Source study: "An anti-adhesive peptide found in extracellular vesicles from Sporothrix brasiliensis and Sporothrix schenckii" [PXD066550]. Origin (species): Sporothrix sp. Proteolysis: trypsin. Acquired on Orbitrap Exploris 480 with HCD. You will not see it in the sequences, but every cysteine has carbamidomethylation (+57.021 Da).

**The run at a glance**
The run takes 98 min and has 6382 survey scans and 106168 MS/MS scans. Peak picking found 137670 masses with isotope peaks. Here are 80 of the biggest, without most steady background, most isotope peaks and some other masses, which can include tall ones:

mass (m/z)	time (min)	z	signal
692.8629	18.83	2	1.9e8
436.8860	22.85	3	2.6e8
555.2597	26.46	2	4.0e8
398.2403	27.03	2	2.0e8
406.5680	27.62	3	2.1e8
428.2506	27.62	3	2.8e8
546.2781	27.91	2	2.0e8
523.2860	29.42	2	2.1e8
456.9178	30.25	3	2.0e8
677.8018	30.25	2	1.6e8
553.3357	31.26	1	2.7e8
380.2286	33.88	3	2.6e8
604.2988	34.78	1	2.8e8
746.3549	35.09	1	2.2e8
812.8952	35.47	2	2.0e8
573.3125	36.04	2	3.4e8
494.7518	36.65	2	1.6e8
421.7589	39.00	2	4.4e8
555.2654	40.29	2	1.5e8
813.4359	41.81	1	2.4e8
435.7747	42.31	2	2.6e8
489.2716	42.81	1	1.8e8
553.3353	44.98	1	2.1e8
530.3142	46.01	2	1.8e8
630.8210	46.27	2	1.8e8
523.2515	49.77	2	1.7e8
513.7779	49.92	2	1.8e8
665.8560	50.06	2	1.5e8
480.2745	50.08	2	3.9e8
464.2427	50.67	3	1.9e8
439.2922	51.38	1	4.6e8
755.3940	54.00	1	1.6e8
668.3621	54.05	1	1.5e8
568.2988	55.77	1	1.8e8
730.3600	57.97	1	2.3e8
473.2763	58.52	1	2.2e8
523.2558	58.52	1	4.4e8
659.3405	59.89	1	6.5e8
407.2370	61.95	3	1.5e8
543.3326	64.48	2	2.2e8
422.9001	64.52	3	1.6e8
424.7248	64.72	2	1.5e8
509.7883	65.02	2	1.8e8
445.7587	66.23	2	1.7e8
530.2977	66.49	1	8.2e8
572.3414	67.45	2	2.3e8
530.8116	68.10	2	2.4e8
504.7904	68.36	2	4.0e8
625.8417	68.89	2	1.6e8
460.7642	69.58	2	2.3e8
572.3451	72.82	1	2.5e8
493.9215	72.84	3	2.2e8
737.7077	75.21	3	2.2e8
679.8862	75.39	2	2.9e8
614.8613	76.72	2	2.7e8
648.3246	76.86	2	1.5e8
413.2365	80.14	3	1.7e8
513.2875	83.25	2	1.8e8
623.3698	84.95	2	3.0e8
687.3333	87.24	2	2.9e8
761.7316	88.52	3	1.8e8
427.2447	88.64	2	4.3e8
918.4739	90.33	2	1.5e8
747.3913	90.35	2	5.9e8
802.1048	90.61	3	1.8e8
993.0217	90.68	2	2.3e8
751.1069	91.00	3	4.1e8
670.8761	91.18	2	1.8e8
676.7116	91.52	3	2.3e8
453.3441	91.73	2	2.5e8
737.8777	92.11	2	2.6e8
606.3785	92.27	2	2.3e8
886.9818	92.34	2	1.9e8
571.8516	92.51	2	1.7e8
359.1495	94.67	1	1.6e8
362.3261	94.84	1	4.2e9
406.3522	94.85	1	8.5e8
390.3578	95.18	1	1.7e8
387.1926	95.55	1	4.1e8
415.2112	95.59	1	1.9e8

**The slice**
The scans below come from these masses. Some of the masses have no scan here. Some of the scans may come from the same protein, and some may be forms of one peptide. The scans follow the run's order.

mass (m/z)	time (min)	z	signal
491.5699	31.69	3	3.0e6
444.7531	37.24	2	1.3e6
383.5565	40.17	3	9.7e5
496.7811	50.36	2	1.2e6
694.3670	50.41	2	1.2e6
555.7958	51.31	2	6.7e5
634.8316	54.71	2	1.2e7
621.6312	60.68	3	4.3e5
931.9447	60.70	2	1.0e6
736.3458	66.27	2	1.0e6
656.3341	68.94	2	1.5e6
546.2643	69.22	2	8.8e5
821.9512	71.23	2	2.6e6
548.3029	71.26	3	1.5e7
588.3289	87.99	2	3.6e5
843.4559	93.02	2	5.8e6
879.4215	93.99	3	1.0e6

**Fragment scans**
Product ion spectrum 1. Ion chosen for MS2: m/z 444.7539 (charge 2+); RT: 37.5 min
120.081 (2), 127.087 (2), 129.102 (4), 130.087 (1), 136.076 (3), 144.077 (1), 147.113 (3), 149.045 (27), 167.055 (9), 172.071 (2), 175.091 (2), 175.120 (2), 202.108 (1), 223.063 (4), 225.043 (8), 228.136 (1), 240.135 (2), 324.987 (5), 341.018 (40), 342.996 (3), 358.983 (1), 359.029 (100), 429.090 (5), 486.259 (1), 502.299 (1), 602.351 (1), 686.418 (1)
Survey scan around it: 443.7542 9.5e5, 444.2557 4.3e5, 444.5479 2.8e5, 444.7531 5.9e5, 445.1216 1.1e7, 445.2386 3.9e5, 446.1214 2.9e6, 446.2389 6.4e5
Peak annotations:
* 147.11 = y1
* 502.30 = y6
* 686.42 = y8
* 129.10 = y1-H2O
* 130.09 = y1-NH3
* 175.09 = a2
Best hit: AMALIGGGAK
P(correct): 0.65
Competing matches: none in contention

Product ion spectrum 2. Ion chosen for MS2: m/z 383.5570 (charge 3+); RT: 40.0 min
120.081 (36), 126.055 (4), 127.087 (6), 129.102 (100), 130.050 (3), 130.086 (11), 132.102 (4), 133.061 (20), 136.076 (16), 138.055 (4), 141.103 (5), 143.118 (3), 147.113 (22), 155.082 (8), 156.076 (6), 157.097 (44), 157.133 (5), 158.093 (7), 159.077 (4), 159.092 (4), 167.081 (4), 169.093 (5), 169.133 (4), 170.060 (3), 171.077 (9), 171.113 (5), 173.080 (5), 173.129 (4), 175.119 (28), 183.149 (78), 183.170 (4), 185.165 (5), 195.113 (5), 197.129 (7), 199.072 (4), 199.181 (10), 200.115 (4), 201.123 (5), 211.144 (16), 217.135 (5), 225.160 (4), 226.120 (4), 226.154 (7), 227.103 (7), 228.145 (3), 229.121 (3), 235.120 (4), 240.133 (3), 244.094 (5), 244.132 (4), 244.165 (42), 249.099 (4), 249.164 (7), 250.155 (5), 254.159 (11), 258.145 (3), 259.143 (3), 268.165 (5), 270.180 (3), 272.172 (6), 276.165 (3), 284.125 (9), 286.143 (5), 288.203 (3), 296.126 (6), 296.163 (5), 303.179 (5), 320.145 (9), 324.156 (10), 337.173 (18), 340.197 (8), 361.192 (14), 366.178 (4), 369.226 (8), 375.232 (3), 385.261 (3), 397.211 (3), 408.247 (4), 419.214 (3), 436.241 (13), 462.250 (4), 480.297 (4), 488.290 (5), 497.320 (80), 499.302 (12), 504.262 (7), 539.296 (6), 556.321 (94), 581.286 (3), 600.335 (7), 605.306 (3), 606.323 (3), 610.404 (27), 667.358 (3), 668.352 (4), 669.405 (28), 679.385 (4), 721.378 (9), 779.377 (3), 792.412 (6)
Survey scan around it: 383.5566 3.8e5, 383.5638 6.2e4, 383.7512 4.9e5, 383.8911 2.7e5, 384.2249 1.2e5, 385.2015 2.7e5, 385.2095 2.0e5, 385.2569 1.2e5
Peak annotations:
* 147.11 = y1
* 244.17 = y2
* 600.34 = y6
* 200.12 = b1
* 337.17 = b2
* 169.09 = b2(2+)
* 436.24 = b3
* 721.38 = b6
* 361.19 = b6(2+)
* 792.41 = b7
* 129.10 = y1-H2O
* 130.09 = y1-NH3
* 226.15 = y2-H2O
* 320.15 = b2-NH3
* 419.21 = b3-NH3
* 408.25 = a3
Best hit: [+43.0058]-RHVLGDALPK
P(correct): 0.65
Competing matches: none in contention

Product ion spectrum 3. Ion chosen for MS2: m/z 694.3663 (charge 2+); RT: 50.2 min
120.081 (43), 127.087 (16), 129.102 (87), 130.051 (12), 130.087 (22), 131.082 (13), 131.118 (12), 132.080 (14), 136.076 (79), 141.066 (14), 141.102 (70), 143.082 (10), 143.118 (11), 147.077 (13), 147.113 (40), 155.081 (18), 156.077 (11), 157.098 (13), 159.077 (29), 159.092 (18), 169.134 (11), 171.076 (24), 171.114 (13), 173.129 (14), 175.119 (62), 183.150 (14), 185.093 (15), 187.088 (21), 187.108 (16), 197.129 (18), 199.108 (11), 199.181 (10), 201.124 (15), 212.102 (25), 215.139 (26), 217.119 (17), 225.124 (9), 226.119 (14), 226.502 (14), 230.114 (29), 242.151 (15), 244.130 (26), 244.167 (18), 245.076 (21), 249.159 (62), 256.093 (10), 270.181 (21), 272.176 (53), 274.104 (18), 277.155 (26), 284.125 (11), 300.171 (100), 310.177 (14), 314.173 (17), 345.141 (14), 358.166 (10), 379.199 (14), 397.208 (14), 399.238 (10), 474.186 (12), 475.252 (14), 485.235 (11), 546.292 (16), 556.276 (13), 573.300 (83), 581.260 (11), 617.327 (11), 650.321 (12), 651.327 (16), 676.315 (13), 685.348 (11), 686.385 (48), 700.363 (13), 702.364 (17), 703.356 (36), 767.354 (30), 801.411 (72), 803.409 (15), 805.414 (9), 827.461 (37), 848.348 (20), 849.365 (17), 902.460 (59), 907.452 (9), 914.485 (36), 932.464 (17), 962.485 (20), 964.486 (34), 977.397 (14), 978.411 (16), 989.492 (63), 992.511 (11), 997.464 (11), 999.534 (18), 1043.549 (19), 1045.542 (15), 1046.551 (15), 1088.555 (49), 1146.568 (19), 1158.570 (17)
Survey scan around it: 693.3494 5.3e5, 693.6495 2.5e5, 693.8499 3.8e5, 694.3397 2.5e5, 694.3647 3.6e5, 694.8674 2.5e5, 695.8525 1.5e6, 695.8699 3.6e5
Peak annotations:
* 147.11 = y1
* 475.25 = y4
* 546.29 = y5
* 617.33 = y6
* 805.41 = y8
* 902.46 = y9
* 989.49 = y10
* 1088.56 = y11
* 300.17 = b2
* 399.24 = b3
* 129.10 = y1-H2O
* 130.09 = y1-NH3
* 272.18 = a2
* 159.09 = immonium W
Best hit: LWVSPTSAAAQEK
P(correct): 0.99
Competing matches: none in contention

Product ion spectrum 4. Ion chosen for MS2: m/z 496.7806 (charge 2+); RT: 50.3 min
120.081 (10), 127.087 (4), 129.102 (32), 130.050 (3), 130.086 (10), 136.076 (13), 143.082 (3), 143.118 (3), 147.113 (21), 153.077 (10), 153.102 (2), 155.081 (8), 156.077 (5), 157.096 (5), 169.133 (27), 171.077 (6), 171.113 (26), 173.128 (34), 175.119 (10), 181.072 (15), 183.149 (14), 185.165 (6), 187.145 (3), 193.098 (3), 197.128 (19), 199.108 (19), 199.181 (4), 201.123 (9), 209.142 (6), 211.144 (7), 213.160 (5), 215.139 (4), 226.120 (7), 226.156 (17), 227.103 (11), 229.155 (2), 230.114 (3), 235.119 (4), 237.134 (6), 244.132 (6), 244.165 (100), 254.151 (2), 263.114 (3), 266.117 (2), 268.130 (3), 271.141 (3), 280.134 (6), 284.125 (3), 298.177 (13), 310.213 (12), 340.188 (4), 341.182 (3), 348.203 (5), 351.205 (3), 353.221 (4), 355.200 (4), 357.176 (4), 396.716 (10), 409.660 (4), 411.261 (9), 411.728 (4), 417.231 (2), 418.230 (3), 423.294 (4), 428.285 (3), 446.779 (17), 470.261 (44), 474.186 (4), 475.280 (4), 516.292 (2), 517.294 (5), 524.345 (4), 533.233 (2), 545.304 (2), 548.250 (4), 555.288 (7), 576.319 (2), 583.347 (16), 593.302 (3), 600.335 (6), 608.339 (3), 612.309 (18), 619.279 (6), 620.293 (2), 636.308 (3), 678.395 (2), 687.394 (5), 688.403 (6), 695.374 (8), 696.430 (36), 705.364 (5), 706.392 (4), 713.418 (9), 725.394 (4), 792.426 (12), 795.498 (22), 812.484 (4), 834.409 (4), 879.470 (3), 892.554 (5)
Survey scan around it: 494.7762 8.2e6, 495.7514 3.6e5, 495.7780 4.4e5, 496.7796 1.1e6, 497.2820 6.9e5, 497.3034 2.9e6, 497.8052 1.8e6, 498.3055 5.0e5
Peak annotations:
* 147.11 = y1
* 244.17 = y2
* 428.29 = y4
* 600.34 = y6
* 713.42 = y7
* 812.48 = y8
* 181.07 = b1
* 636.31 = b6
* 129.10 = y1-H2O
* 130.09 = y1-NH3
* 226.16 = y2-H2O
* 411.26 = y4-NH3
* 348.20 = y7-H2O(2+)
* 153.08 = a1
* 357.18 = internal LGDA
Best hit: [+43.0058]-HVLGDALPK
P(correct): 0.90
Competing matches: none in contention

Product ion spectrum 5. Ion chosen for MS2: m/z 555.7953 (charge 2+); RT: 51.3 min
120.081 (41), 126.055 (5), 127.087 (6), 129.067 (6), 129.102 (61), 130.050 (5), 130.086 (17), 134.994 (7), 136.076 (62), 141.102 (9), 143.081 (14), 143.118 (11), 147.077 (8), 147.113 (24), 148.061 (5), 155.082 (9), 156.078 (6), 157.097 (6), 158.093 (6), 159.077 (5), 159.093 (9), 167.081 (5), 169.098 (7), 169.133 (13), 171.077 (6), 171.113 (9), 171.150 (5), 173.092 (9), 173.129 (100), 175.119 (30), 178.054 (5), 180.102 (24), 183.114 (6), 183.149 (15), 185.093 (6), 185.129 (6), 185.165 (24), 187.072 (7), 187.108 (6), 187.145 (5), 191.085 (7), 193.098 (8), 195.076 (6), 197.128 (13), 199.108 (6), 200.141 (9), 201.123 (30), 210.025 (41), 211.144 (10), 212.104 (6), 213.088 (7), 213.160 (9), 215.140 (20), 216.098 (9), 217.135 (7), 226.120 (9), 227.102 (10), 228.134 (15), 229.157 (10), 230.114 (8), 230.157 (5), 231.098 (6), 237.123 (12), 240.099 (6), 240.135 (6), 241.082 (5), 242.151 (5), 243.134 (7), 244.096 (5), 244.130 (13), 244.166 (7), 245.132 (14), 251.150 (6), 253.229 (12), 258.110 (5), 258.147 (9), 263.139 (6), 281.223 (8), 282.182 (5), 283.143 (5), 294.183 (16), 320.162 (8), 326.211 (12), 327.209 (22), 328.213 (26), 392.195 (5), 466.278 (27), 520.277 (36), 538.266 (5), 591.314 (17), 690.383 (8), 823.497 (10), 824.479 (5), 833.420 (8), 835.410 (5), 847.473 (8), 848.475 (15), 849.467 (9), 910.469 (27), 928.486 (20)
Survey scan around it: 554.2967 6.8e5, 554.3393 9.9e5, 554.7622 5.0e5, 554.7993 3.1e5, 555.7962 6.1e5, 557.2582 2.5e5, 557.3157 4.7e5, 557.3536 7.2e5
Peak annotations:
* 147.11 = y1
* 294.18 = y2
* 690.38 = y6
* 910.47 = y8
* 201.12 = b2
* 258.15 = b3
* 520.28 = b5
* 591.31 = b6
* 129.10 = y1-H2O
* 130.09 = y1-NH3
* 183.11 = b2-H2O
* 240.14 = b3-H2O
* 173.13 = a2
* 320.16 = internal VGY
* 120.08 = immonium F
* 136.08 = immonium Y
Best hit: TVGYVAPEFK
P(correct): 0.99
Competing matches: none in contention

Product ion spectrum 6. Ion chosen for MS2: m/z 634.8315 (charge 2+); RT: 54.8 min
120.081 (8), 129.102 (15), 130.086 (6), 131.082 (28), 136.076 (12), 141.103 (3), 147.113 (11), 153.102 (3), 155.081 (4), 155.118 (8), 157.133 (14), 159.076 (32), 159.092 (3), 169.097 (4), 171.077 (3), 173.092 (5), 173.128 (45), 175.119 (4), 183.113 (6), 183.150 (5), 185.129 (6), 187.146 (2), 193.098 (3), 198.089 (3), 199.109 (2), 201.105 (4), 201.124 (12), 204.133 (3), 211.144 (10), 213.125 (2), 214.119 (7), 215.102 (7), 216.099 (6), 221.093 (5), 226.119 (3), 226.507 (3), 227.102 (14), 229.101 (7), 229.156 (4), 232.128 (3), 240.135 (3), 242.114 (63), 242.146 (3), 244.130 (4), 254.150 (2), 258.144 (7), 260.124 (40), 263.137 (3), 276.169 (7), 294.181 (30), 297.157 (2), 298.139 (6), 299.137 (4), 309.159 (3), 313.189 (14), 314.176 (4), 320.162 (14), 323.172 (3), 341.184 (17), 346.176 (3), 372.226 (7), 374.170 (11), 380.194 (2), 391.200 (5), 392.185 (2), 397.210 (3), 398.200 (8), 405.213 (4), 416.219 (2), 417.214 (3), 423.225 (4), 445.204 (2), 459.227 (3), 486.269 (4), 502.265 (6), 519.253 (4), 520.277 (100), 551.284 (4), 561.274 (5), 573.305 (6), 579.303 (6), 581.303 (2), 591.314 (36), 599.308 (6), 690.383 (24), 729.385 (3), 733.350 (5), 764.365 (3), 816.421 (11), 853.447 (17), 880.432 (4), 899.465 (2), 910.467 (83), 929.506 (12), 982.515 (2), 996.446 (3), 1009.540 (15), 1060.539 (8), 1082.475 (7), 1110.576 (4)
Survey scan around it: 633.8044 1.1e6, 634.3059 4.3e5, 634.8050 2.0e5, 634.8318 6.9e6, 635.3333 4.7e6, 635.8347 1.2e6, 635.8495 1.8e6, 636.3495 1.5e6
Compared with scan 5, this peptide measures about 158.07 Da heavier. Recurring here: scan 5's y1, y2, y6 and y8.
Peak annotations:
* 147.11 = y1
* 294.18 = y2
* 423.23 = y3
* 520.28 = y4
* 591.31 = y5
* 690.38 = y6
* 853.45 = y7
* 910.47 = y8
* 1009.54 = y9
* 1110.58 = y10
* 159.08 = b2
* 260.12 = b3
* 129.10 = y1-H2O
* 130.09 = y1-NH3
* 276.17 = y2-H2O
* 405.21 = y3-H2O
* 502.27 = y4-H2O
* 573.31 = y5-H2O
* 242.11 = b3-H2O
* 341.18 = b4-H2O
* 398.20 = b5-H2O
* 131.08 = a2
* 232.13 = a3
* 141.10 = internal AP-CO
* 155.08 = internal AT-H2O
* 169.10 = internal AP
* 173.09 = internal AT
* 173.13 = internal TV-CO
* 183.11 = internal TV-H2O
* 193.10 = internal GY-CO
* 199.11 = internal PE-CO
* 201.12 = internal TV
* 221.09 = internal GY
* 227.10 = internal PE
* 240.14 = internal TVG-H2O
* 258.14 = internal TVG
* 263.14 = internal YV
* 298.14 = internal APE
* 320.16 = internal VGY
* 374.17 = internal PEF
* 391.20 = internal GYVA
* 397.21 = internal VAPE
* 120.08 = immonium F
* 136.08 = immonium Y
Best hit: SATVGYVAPEFK
P(correct): 0.99
Competing matches: none in contention

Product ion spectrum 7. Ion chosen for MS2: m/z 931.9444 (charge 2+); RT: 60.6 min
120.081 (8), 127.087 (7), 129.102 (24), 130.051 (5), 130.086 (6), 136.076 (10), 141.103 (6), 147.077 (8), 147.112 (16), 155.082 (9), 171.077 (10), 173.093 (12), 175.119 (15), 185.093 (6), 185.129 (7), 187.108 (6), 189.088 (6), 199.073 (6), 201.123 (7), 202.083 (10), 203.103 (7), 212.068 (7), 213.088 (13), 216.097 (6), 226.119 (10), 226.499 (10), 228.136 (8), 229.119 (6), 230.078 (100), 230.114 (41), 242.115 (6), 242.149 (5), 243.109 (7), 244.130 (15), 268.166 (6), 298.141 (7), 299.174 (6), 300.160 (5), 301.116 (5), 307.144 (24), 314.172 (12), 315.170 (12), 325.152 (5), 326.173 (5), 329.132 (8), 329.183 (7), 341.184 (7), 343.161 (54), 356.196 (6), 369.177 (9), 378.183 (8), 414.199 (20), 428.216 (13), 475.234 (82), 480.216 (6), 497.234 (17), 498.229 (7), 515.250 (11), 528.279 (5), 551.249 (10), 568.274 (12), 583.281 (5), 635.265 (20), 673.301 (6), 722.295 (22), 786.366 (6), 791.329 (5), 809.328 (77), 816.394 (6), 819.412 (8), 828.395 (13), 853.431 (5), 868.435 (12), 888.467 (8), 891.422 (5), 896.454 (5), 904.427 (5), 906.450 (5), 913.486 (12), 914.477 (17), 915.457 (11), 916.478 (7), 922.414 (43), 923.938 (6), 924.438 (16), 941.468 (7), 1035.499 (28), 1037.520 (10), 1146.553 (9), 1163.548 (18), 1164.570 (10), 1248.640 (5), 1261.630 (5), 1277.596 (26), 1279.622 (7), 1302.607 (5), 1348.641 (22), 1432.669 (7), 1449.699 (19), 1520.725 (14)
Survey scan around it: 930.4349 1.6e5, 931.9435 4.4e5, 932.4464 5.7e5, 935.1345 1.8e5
Peak annotations:
* 147.11 = y1
* 307.14 = y2
* 378.18 = y3
* 475.23 = y4
* 635.27 = y5
* 722.30 = y6
* 809.33 = y7
* 922.41 = y8
* 1035.50 = y9
* 1163.55 = y10
* 1277.60 = y11
* 1348.64 = y12
* 1449.70 = y13
* 1520.73 = y14
* 230.08 = b2
* 343.16 = b3
* 414.20 = b4
* 515.25 = b5
* 828.40 = b8
* 941.47 = b9
* 129.10 = y1-H2O
* 130.09 = y1-NH3
* 791.33 = y7-H2O
* 1432.67 = y13-NH3
* 212.07 = b2-H2O
* 325.15 = b3-H2O
* 497.23 = b5-H2O
* 498.23 = b5-NH3
* 568.27 = b6-H2O
* 924.44 = b9-NH3
* 1037.52 = b10-NH3
* 202.08 = a2
* 315.17 = a3
* 155.08 = internal AT-H2O
* 173.09 = internal AT
* 185.13 = internal LA
* 201.12 = internal IS
* 226.12 = internal ATA-H2O
* 228.14 = internal NL
* 242.15 = internal QL
* 243.11 = internal NQ
* 244.13 = internal ATA
* 299.17 = internal NLA
* 356.20 = internal NQL
Best hit: DNLATANQLISSCPACK
P(correct): 0.99
Competing matches: none in contention

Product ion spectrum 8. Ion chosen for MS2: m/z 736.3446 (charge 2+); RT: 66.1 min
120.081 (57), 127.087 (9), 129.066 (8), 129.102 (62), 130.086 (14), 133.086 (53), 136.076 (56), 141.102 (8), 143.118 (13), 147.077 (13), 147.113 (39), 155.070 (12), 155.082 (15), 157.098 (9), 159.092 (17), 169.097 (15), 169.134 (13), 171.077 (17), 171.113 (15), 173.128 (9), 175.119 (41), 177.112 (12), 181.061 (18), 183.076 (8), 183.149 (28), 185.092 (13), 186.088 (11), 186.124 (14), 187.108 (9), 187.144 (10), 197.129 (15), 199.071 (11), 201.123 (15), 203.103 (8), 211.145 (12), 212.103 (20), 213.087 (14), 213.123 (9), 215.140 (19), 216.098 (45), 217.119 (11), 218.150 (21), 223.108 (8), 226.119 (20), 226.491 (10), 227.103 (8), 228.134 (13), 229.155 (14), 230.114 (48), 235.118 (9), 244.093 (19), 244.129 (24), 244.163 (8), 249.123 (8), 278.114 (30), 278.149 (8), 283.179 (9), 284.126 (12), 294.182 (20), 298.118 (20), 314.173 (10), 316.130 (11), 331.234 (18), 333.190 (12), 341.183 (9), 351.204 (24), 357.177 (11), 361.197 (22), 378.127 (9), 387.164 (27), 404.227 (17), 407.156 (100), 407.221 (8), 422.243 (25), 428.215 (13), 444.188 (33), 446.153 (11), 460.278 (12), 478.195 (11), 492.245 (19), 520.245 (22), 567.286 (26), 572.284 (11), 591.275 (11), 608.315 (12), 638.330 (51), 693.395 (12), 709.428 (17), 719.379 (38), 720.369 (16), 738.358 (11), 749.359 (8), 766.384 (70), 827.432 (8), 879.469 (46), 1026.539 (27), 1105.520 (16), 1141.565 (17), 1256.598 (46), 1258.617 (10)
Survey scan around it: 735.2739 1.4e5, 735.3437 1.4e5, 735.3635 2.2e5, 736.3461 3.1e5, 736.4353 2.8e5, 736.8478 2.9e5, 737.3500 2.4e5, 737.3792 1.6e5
Peak annotations:
* 175.12 = y1
* 333.19 = y3
* 404.23 = y4
* 567.29 = y5
* 638.33 = y6
* 766.38 = y7
* 879.47 = y8
* 1026.54 = y9
* 1141.57 = y10
* 1256.60 = y11
* 216.10 = b2
* 446.15 = b4
* 749.36 = y7-NH3
* 199.07 = b2-NH3
* 212.10 = internal ASA-H2O
* 230.11 = internal ASA
* 378.13 = internal DDF
* 120.08 = immonium F
* 136.08 = immonium Y
Best hit: SQDDFIQAYASAR
P(correct): 0.99
Competing matches: none in contention

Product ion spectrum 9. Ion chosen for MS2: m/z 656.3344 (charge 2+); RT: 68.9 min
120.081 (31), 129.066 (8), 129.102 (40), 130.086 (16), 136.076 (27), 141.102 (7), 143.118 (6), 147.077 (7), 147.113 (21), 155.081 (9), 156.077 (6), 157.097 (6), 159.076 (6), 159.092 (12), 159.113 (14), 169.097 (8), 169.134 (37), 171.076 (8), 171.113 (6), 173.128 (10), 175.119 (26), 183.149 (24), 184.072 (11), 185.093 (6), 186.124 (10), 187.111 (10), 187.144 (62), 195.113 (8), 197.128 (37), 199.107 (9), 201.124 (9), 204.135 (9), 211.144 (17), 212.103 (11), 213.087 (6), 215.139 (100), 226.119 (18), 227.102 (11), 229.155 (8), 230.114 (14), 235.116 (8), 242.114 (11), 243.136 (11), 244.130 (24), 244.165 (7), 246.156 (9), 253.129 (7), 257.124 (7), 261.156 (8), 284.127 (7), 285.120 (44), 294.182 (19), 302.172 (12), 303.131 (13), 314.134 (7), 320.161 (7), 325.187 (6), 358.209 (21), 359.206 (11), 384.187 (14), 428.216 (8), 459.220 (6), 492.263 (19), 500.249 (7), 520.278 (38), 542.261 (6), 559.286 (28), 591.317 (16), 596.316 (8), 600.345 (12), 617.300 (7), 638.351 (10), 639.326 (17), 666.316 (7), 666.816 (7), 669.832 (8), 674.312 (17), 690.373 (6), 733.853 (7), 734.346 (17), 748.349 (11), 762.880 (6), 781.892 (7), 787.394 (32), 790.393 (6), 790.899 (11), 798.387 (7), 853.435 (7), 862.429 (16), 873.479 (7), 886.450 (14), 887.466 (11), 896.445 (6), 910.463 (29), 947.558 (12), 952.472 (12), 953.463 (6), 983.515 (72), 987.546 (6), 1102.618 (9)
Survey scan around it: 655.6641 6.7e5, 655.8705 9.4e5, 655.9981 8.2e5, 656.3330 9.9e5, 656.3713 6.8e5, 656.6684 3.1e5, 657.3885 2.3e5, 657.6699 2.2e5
Relative to scan 6, the neutral mass is about 43.01 Da heavier. Recurring here: scan 6's y1, y2, y4, y5, y6, y7 and y8. Moved by the same mass: that scan's b3 to 303.13.
Peak annotations:
* 147.11 = y1
* 294.18 = y2
* 520.28 = y4
* 591.32 = y5
* 690.37 = y6
* 853.44 = y7
* 910.46 = y8
* 303.13 = b3
* 459.22 = b5
* 129.10 = y1-H2O
* 130.09 = y1-NH3
* 184.07 = b2-H2O
* 285.12 = b3-H2O
* 384.19 = b4-H2O
* 320.16 = internal VGY
* 120.08 = immonium F
* 136.08 = immonium Y
Best hit: [+43.0058]-SATVGYVAPEFK
P(correct): 0.85
Competing matches: none in contention

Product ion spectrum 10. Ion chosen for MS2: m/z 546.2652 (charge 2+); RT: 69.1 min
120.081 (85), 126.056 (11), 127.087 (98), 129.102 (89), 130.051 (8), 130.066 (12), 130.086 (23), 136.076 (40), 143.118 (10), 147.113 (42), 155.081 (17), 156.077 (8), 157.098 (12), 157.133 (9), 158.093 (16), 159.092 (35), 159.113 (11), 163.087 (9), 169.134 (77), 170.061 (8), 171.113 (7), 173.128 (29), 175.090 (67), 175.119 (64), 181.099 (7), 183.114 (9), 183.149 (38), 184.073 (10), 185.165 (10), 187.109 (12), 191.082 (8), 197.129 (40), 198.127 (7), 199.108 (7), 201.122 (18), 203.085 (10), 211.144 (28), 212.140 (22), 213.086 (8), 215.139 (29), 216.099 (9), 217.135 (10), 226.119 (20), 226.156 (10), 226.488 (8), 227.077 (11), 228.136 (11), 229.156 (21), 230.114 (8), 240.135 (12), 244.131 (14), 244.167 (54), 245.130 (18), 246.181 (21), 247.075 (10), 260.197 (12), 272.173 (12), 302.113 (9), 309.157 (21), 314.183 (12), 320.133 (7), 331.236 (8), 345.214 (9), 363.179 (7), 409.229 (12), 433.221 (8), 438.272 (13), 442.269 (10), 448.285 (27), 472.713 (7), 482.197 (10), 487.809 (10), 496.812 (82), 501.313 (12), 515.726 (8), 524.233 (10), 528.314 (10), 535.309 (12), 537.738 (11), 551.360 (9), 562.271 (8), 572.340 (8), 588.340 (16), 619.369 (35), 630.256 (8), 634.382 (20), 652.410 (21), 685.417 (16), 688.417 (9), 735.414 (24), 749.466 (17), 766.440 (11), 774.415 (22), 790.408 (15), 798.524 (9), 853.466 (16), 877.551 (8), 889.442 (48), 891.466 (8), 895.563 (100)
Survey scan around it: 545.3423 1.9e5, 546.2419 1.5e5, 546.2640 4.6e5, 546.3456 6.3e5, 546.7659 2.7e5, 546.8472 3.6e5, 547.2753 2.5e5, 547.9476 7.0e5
Peak annotations:
* 147.11 = y1
* 260.20 = y2
* 331.24 = y3
* 588.34 = y5
* 774.42 = y6
* 889.44 = y7
* 203.09 = b2
* 129.10 = y1-H2O
* 130.09 = y1-NH3
* 442.27 = y4-NH3
* 175.09 = a2
* 159.09 = immonium W
Best hit: AMDWEQALK
P(correct): 0.90
Competing matches: none in contention

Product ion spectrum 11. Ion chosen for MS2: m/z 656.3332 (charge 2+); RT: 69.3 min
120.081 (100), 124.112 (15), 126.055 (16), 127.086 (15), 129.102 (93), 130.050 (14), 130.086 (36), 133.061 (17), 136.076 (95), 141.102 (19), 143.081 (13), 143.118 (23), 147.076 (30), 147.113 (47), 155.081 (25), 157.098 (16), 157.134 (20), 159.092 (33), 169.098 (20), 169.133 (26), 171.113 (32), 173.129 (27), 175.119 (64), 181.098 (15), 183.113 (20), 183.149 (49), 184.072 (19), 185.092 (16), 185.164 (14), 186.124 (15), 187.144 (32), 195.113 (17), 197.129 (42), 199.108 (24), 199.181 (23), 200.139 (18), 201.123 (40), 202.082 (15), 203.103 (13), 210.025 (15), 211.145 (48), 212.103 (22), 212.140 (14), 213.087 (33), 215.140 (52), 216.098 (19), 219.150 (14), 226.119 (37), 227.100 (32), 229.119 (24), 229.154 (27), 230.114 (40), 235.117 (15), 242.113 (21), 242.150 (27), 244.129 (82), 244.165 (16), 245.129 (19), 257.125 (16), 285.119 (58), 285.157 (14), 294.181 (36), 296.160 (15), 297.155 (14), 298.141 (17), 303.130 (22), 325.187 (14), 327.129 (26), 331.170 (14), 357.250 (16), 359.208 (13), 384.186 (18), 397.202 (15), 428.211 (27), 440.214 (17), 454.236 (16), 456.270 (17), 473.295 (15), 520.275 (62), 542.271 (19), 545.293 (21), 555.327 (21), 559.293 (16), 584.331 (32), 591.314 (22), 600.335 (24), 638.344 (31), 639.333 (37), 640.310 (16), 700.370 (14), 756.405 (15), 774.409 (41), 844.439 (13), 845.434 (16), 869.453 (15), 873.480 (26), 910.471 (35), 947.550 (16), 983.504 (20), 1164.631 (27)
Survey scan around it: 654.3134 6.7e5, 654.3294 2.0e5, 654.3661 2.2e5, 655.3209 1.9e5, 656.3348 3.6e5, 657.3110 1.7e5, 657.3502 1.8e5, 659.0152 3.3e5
Same precursor as scan 9 and at about the same time. The peaks in common include that scan's b3, y1, y2, y4, y5 and y8.
Peak annotations:
* 147.11 = y1
* 294.18 = y2
* 520.28 = y4
* 591.31 = y5
* 910.47 = y8
* 202.08 = b2
* 303.13 = b3
* 129.10 = y1-H2O
* 130.09 = y1-NH3
* 184.07 = b2-H2O
* 285.12 = b3-H2O
* 384.19 = b4-H2O
* 298.14 = internal APE
* 120.08 = immonium F
* 136.08 = immonium Y
Best hit: [+43.0058]-SATVGYVAPEFK
P(correct): 0.85
Competing matches: none in contention

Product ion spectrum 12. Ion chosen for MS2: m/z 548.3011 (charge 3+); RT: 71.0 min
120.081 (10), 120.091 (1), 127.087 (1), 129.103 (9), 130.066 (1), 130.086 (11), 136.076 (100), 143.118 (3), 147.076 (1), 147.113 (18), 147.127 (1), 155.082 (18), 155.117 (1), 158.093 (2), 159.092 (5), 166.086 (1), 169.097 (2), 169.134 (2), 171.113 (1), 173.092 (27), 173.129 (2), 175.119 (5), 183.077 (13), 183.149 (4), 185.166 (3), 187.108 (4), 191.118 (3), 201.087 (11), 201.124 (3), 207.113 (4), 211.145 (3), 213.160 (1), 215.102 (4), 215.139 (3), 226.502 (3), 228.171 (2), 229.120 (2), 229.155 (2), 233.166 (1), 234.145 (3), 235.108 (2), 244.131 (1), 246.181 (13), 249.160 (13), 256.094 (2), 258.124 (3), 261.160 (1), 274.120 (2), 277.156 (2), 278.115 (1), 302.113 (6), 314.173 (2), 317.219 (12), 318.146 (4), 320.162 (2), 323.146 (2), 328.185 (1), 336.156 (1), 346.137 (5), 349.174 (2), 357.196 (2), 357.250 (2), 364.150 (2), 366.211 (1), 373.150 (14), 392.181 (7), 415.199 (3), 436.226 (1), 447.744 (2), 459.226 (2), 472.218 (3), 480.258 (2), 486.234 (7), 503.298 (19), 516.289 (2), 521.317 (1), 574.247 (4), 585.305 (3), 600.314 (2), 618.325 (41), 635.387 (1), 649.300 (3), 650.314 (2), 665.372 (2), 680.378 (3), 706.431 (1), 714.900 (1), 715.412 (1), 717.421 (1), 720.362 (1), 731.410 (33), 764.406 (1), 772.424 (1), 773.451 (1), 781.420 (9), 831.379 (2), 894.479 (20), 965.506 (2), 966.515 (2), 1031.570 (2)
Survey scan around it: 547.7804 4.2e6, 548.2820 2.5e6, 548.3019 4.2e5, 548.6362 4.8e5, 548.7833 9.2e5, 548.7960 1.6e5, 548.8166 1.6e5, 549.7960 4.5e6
Peak annotations:
* 175.12 = y1
* 480.26 = y4
* 680.38 = y6
* 781.42 = y7
* 1031.57 = y9
* 516.29 = y9(2+)
* 665.37 = y12(2+)
* 714.90 = y13(2+)
* 772.42 = y14(2+)
* 215.10 = b2
* 314.17 = b3
* 158.09 = y1-NH3
* 764.41 = y7-NH3
* 600.31 = y11-NH3(2+)
* 187.11 = a2
* 323.15 = internal ANH
* 136.08 = immonium Y
Best hit: VDVIANHITSLYAAR
P(correct): 0.98
Competing matches: none in contention
Probable co-eluting peptide: EAYLDWAVK/2 at m/z 547.78, with y1 147.11, b2 201.09, y2 246.18, y3 317.22, b3 364.15, y4 503.30, y5 618.33, y6 731.41, y7 894.48

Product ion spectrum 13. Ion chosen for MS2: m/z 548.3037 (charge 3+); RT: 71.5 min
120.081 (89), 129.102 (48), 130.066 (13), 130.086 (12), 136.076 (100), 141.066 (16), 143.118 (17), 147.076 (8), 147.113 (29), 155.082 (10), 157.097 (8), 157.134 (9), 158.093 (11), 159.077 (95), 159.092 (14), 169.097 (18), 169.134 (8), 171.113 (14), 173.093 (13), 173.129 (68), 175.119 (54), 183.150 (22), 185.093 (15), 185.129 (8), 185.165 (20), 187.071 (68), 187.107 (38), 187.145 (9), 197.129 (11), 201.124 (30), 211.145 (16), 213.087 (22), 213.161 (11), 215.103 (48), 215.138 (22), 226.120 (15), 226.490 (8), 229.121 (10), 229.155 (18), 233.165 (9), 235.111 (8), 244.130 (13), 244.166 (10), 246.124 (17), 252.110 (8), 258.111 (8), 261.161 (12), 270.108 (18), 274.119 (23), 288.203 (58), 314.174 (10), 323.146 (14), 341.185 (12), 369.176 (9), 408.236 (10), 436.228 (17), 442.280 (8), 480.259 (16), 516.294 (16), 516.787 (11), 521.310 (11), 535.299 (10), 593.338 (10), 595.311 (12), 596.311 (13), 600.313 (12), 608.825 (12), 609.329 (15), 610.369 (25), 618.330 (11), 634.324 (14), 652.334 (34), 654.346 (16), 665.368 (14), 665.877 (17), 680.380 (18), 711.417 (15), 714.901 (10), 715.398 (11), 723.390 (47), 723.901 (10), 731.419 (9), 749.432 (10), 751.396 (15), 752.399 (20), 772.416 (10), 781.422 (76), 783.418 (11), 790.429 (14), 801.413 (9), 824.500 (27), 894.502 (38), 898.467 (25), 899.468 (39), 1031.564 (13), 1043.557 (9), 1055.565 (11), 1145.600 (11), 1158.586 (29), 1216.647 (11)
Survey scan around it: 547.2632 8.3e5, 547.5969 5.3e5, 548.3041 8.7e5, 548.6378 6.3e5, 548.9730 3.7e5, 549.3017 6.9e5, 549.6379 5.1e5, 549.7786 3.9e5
The same precursor as scan 12. Recurring here: that scan's y4, y6, y7, y9, y9(2+), y12(2+), y13(2+) and y14(2+).
Peak annotations:
* 175.12 = y1
* 480.26 = y4
* 593.34 = y5
* 680.38 = y6
* 781.42 = y7
* 894.50 = y8
* 1031.56 = y9
* 516.29 = y9(2+)
* 1145.60 = y10
* 1216.65 = y11
* 608.83 = y11(2+)
* 665.37 = y12(2+)
* 714.90 = y13(2+)
* 772.42 = y14(2+)
* 215.10 = b2
* 314.17 = b3
* 158.09 = y1-NH3
* 600.31 = y11-NH3(2+)
* 595.31 = b6-NH3
* 516.79 = b10-H2O(2+)
* 187.11 = a2
* 323.15 = internal ANH
* 436.23 = internal IANH
* 136.08 = immonium Y
* 609.33 = y11(2+) 13C
* 715.40 = y13(2+) 13C
Best hit: VDVIANHITSLYAAR
P(correct): 0.99
Competing matches: none in contention

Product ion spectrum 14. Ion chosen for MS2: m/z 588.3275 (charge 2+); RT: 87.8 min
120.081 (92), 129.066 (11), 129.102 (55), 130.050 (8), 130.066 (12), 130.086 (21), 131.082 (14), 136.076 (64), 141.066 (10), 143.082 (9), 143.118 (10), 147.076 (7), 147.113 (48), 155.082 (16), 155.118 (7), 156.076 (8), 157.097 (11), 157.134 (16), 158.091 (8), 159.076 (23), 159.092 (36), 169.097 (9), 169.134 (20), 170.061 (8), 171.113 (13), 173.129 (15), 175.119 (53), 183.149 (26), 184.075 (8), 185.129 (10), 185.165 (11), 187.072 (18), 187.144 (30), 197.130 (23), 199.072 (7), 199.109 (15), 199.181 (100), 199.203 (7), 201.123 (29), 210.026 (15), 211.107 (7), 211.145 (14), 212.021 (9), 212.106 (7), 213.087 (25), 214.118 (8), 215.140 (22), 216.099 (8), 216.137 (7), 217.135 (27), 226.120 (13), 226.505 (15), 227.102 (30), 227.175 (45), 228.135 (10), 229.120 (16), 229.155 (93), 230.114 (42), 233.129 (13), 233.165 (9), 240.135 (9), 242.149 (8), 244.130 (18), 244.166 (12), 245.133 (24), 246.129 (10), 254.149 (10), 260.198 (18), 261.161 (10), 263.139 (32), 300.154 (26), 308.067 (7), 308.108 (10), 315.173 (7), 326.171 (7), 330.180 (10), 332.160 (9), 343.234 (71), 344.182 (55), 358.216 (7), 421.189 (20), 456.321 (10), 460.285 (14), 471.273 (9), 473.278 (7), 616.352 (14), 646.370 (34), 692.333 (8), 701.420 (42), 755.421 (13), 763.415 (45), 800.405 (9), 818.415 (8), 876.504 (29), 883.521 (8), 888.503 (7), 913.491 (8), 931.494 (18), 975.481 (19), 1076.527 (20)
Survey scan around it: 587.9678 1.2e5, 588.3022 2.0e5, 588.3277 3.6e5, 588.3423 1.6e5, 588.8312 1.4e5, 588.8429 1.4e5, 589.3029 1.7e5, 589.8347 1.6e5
Peak annotations:
* 147.11 = y1
* 343.23 = y3
* 456.32 = y4
* 616.35 = y5
* 763.42 = y6
* 876.50 = y7
* 187.07 = b2
* 300.15 = b3
* 129.10 = y1-H2O
* 130.09 = y1-NH3
* 229.16 = y2-NH3
* 159.08 = a2
* 421.19 = internal LFC
* 120.08 = immonium F
Best hit: ADILFCIPVK
P(correct): 0.95
Competing matches: none in contention

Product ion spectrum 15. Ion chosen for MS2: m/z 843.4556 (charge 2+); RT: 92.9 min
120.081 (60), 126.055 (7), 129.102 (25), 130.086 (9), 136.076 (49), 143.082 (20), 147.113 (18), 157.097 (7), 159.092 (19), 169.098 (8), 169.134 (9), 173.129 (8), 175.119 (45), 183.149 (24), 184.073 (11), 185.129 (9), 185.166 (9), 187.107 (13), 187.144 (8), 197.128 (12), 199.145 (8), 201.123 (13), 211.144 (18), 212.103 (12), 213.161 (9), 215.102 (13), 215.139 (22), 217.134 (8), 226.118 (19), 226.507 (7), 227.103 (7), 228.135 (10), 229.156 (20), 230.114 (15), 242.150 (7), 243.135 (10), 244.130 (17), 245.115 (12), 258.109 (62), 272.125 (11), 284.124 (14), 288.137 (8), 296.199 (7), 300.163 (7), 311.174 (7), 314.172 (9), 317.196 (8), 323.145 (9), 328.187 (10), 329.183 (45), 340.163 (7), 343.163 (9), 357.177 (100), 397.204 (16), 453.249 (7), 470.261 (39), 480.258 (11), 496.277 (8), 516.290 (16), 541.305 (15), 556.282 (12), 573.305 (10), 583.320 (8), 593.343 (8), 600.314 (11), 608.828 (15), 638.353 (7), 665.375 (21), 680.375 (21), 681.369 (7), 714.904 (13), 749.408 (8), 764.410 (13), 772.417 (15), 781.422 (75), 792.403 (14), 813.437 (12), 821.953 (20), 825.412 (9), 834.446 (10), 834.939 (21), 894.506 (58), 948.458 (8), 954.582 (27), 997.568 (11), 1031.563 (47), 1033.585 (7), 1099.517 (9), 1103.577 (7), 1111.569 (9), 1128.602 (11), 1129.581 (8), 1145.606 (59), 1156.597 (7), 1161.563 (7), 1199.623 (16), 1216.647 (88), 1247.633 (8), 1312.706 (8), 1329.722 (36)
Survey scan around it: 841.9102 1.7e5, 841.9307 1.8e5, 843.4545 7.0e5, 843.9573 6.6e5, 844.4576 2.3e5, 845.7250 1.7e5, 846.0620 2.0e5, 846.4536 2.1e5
Relative to scan 13, the neutral mass is about 43.01 Da heavier. The peaks in common include scan 13's y9, y9(2+), y10, y11, y11(2+), y12(2+), y13(2+) and y14(2+). Shifted by that mass: that scan's b2 to 258.11, b3 to 357.18.
Peak annotations:
* 175.12 = y1
* 317.20 = y3
* 480.26 = y4
* 593.34 = y5
* 680.38 = y6
* 781.42 = y7
* 894.51 = y8
* 1031.56 = y9
* 516.29 = y9(2+)
* 1145.61 = y10
* 573.31 = y10(2+)
* 1216.65 = y11
* 608.83 = y11(2+)
* 1329.72 = y12
* 665.38 = y12(2+)
* 714.90 = y13(2+)
* 772.42 = y14(2+)
* 143.08 = b1
* 258.11 = b2
* 357.18 = b3
* 470.26 = b4
* 541.31 = b5
* 792.40 = b7
* 453.25 = b8(2+)
* 300.16 = y3-NH3
* 1199.62 = y11-NH3
* 600.31 = y11-NH3(2+)
* 1312.71 = y12-NH3
* 230.11 = a2
* 329.18 = a3
* 764.41 = a7
* 834.45 = p-H2O(2+)
* 834.94 = p-NH3(2+)
* 173.13 = internal SL-CO
* 185.13 = internal IA
* 185.17 = internal VI-CO
* 187.11 = internal DV-CO
* 187.14 = internal IT-CO
* 197.13 = internal IT-H2O
* 201.12 = internal SL
* 213.16 = internal VI
* 215.10 = internal DV
* 215.14 = internal IT
* 323.15 = internal ANH
* 328.19 = internal DVI
* 136.08 = immonium Y
Best hit: [+43.0058]-VDVIANHITSLYAAR
P(correct): 0.90
Competing matches: none in contention

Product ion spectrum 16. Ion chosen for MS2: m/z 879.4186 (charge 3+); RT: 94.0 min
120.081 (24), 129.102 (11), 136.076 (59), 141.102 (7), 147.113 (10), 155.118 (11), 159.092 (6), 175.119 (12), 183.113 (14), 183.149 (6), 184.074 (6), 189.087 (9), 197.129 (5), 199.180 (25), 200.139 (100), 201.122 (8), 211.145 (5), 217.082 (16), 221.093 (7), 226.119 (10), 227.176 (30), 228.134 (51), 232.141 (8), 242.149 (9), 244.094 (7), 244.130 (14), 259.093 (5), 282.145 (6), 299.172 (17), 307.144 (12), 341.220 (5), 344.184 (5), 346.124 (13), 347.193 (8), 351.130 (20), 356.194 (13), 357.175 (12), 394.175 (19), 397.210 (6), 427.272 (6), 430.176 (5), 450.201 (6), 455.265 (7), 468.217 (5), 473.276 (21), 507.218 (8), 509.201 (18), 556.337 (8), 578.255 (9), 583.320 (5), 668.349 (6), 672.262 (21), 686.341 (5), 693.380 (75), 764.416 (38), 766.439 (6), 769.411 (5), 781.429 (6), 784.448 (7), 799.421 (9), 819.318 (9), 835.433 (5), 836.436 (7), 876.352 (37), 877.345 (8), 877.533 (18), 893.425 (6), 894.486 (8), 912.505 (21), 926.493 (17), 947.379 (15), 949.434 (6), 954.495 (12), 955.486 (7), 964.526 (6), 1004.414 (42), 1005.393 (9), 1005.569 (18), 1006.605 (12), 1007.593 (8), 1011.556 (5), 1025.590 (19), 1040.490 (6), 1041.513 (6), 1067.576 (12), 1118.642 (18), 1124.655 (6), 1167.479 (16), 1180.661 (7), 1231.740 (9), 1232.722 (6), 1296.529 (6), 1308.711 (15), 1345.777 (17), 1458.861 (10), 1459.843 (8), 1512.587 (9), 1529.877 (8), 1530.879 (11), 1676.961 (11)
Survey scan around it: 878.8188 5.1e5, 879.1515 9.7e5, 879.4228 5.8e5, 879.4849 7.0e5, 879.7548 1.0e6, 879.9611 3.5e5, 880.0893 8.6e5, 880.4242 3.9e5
Peak annotations:
* 147.11 = y1
* 307.14 = y2
* 394.18 = y3
* 509.20 = y4
* 672.26 = y5
* 876.35 = y7
* 947.38 = y8
* 1004.41 = y9
* 1167.48 = y10
* 1296.53 = y11
* 1512.59 = y13
* 227.18 = b2
* 556.34 = b5
* 784.45 = b7
* 912.51 = b8
* 1025.59 = b9
* 1124.66 = b10
* 129.10 = y1-H2O
* 430.18 = y7-NH3(2+)
* 766.44 = b7-H2O
* 894.49 = b8-H2O
* 1007.59 = b9-H2O
* 199.18 = a2
* 341.22 = internal QLV
* 344.18 = internal TEL
* 346.12 = internal SEE
* 357.18 = internal LDQ
* 120.08 = immonium F
* 136.08 = immonium Y
Best hit: LLVTELDQLVSEEYGAGFYDSCK
P(correct): 0.99
Competing matches: none in contention
Probable co-eluting peptide: NIAGVETSSVFALNLLQLAPGGHLGR/3 at m/z 878.82, with y1 175.12, b2 228.13, y2 232.14, b3 299.17, b4 356.19, b5 455.27, y7 693.38, y8 764.42, y11 1118.64, y13 1345.78, y14 1458.86, y16 1676.96

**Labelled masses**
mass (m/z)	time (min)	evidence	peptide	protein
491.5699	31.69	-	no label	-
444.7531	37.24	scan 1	AMALIGGGAK (uncertain)	NCR1, if the peptide is right
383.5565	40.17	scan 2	[+43.0058]-RHVLGDALPK (uncertain)	a variant or close relative of GDH2, if the peptide is right
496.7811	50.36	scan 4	[+43.0058]-HVLGDALPK	a variant or close relative of GDH2
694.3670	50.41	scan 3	LWVSPTSAAAQEK	NCR1
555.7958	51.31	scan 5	TVGYVAPEFK	GDH2
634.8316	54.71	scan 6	SATVGYVAPEFK	GDH2
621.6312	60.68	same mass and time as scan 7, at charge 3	DNLATANQLISSCPACK	NCR1
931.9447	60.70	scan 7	DNLATANQLISSCPACK	NCR1
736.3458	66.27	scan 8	SQDDFIQAYASAR	NCR1
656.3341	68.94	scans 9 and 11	[+43.0058]-SATVGYVAPEFK	GDH2
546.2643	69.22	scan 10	AMDWEQALK	NCR1
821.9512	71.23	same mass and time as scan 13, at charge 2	VDVIANHITSLYAAR	GDH2
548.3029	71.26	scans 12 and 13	VDVIANHITSLYAAR	GDH2
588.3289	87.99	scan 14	ADILFCIPVK	NCR1
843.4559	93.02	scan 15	[+43.0058]-VDVIANHITSLYAAR	GDH2
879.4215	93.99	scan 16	LLVTELDQLVSEEYGAGFYDSCK	NCR1

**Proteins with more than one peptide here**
- Scans 3, 7, 8, 10, 14 and 16: 6 peptides of Niemann-Pick type C-related protein 1 (NCR1, A0ABP0CWD0, Sporothrix eucalyptigena). These scans cover residues 101-117, 149-171, 401-413, 565-573, 793-802 and 1052-1064 of its 1297 residues. Scan 1 may belong here too.
- Scans 4, 5, 6, 9, 11, 12, 13 and 15: 4 peptides of NAD-specific glutamate dehydrogenase (GDH2, A0ABP0B150, Sporothrix eucalyptigena) or of its close relatives. Scan 2 may belong here too.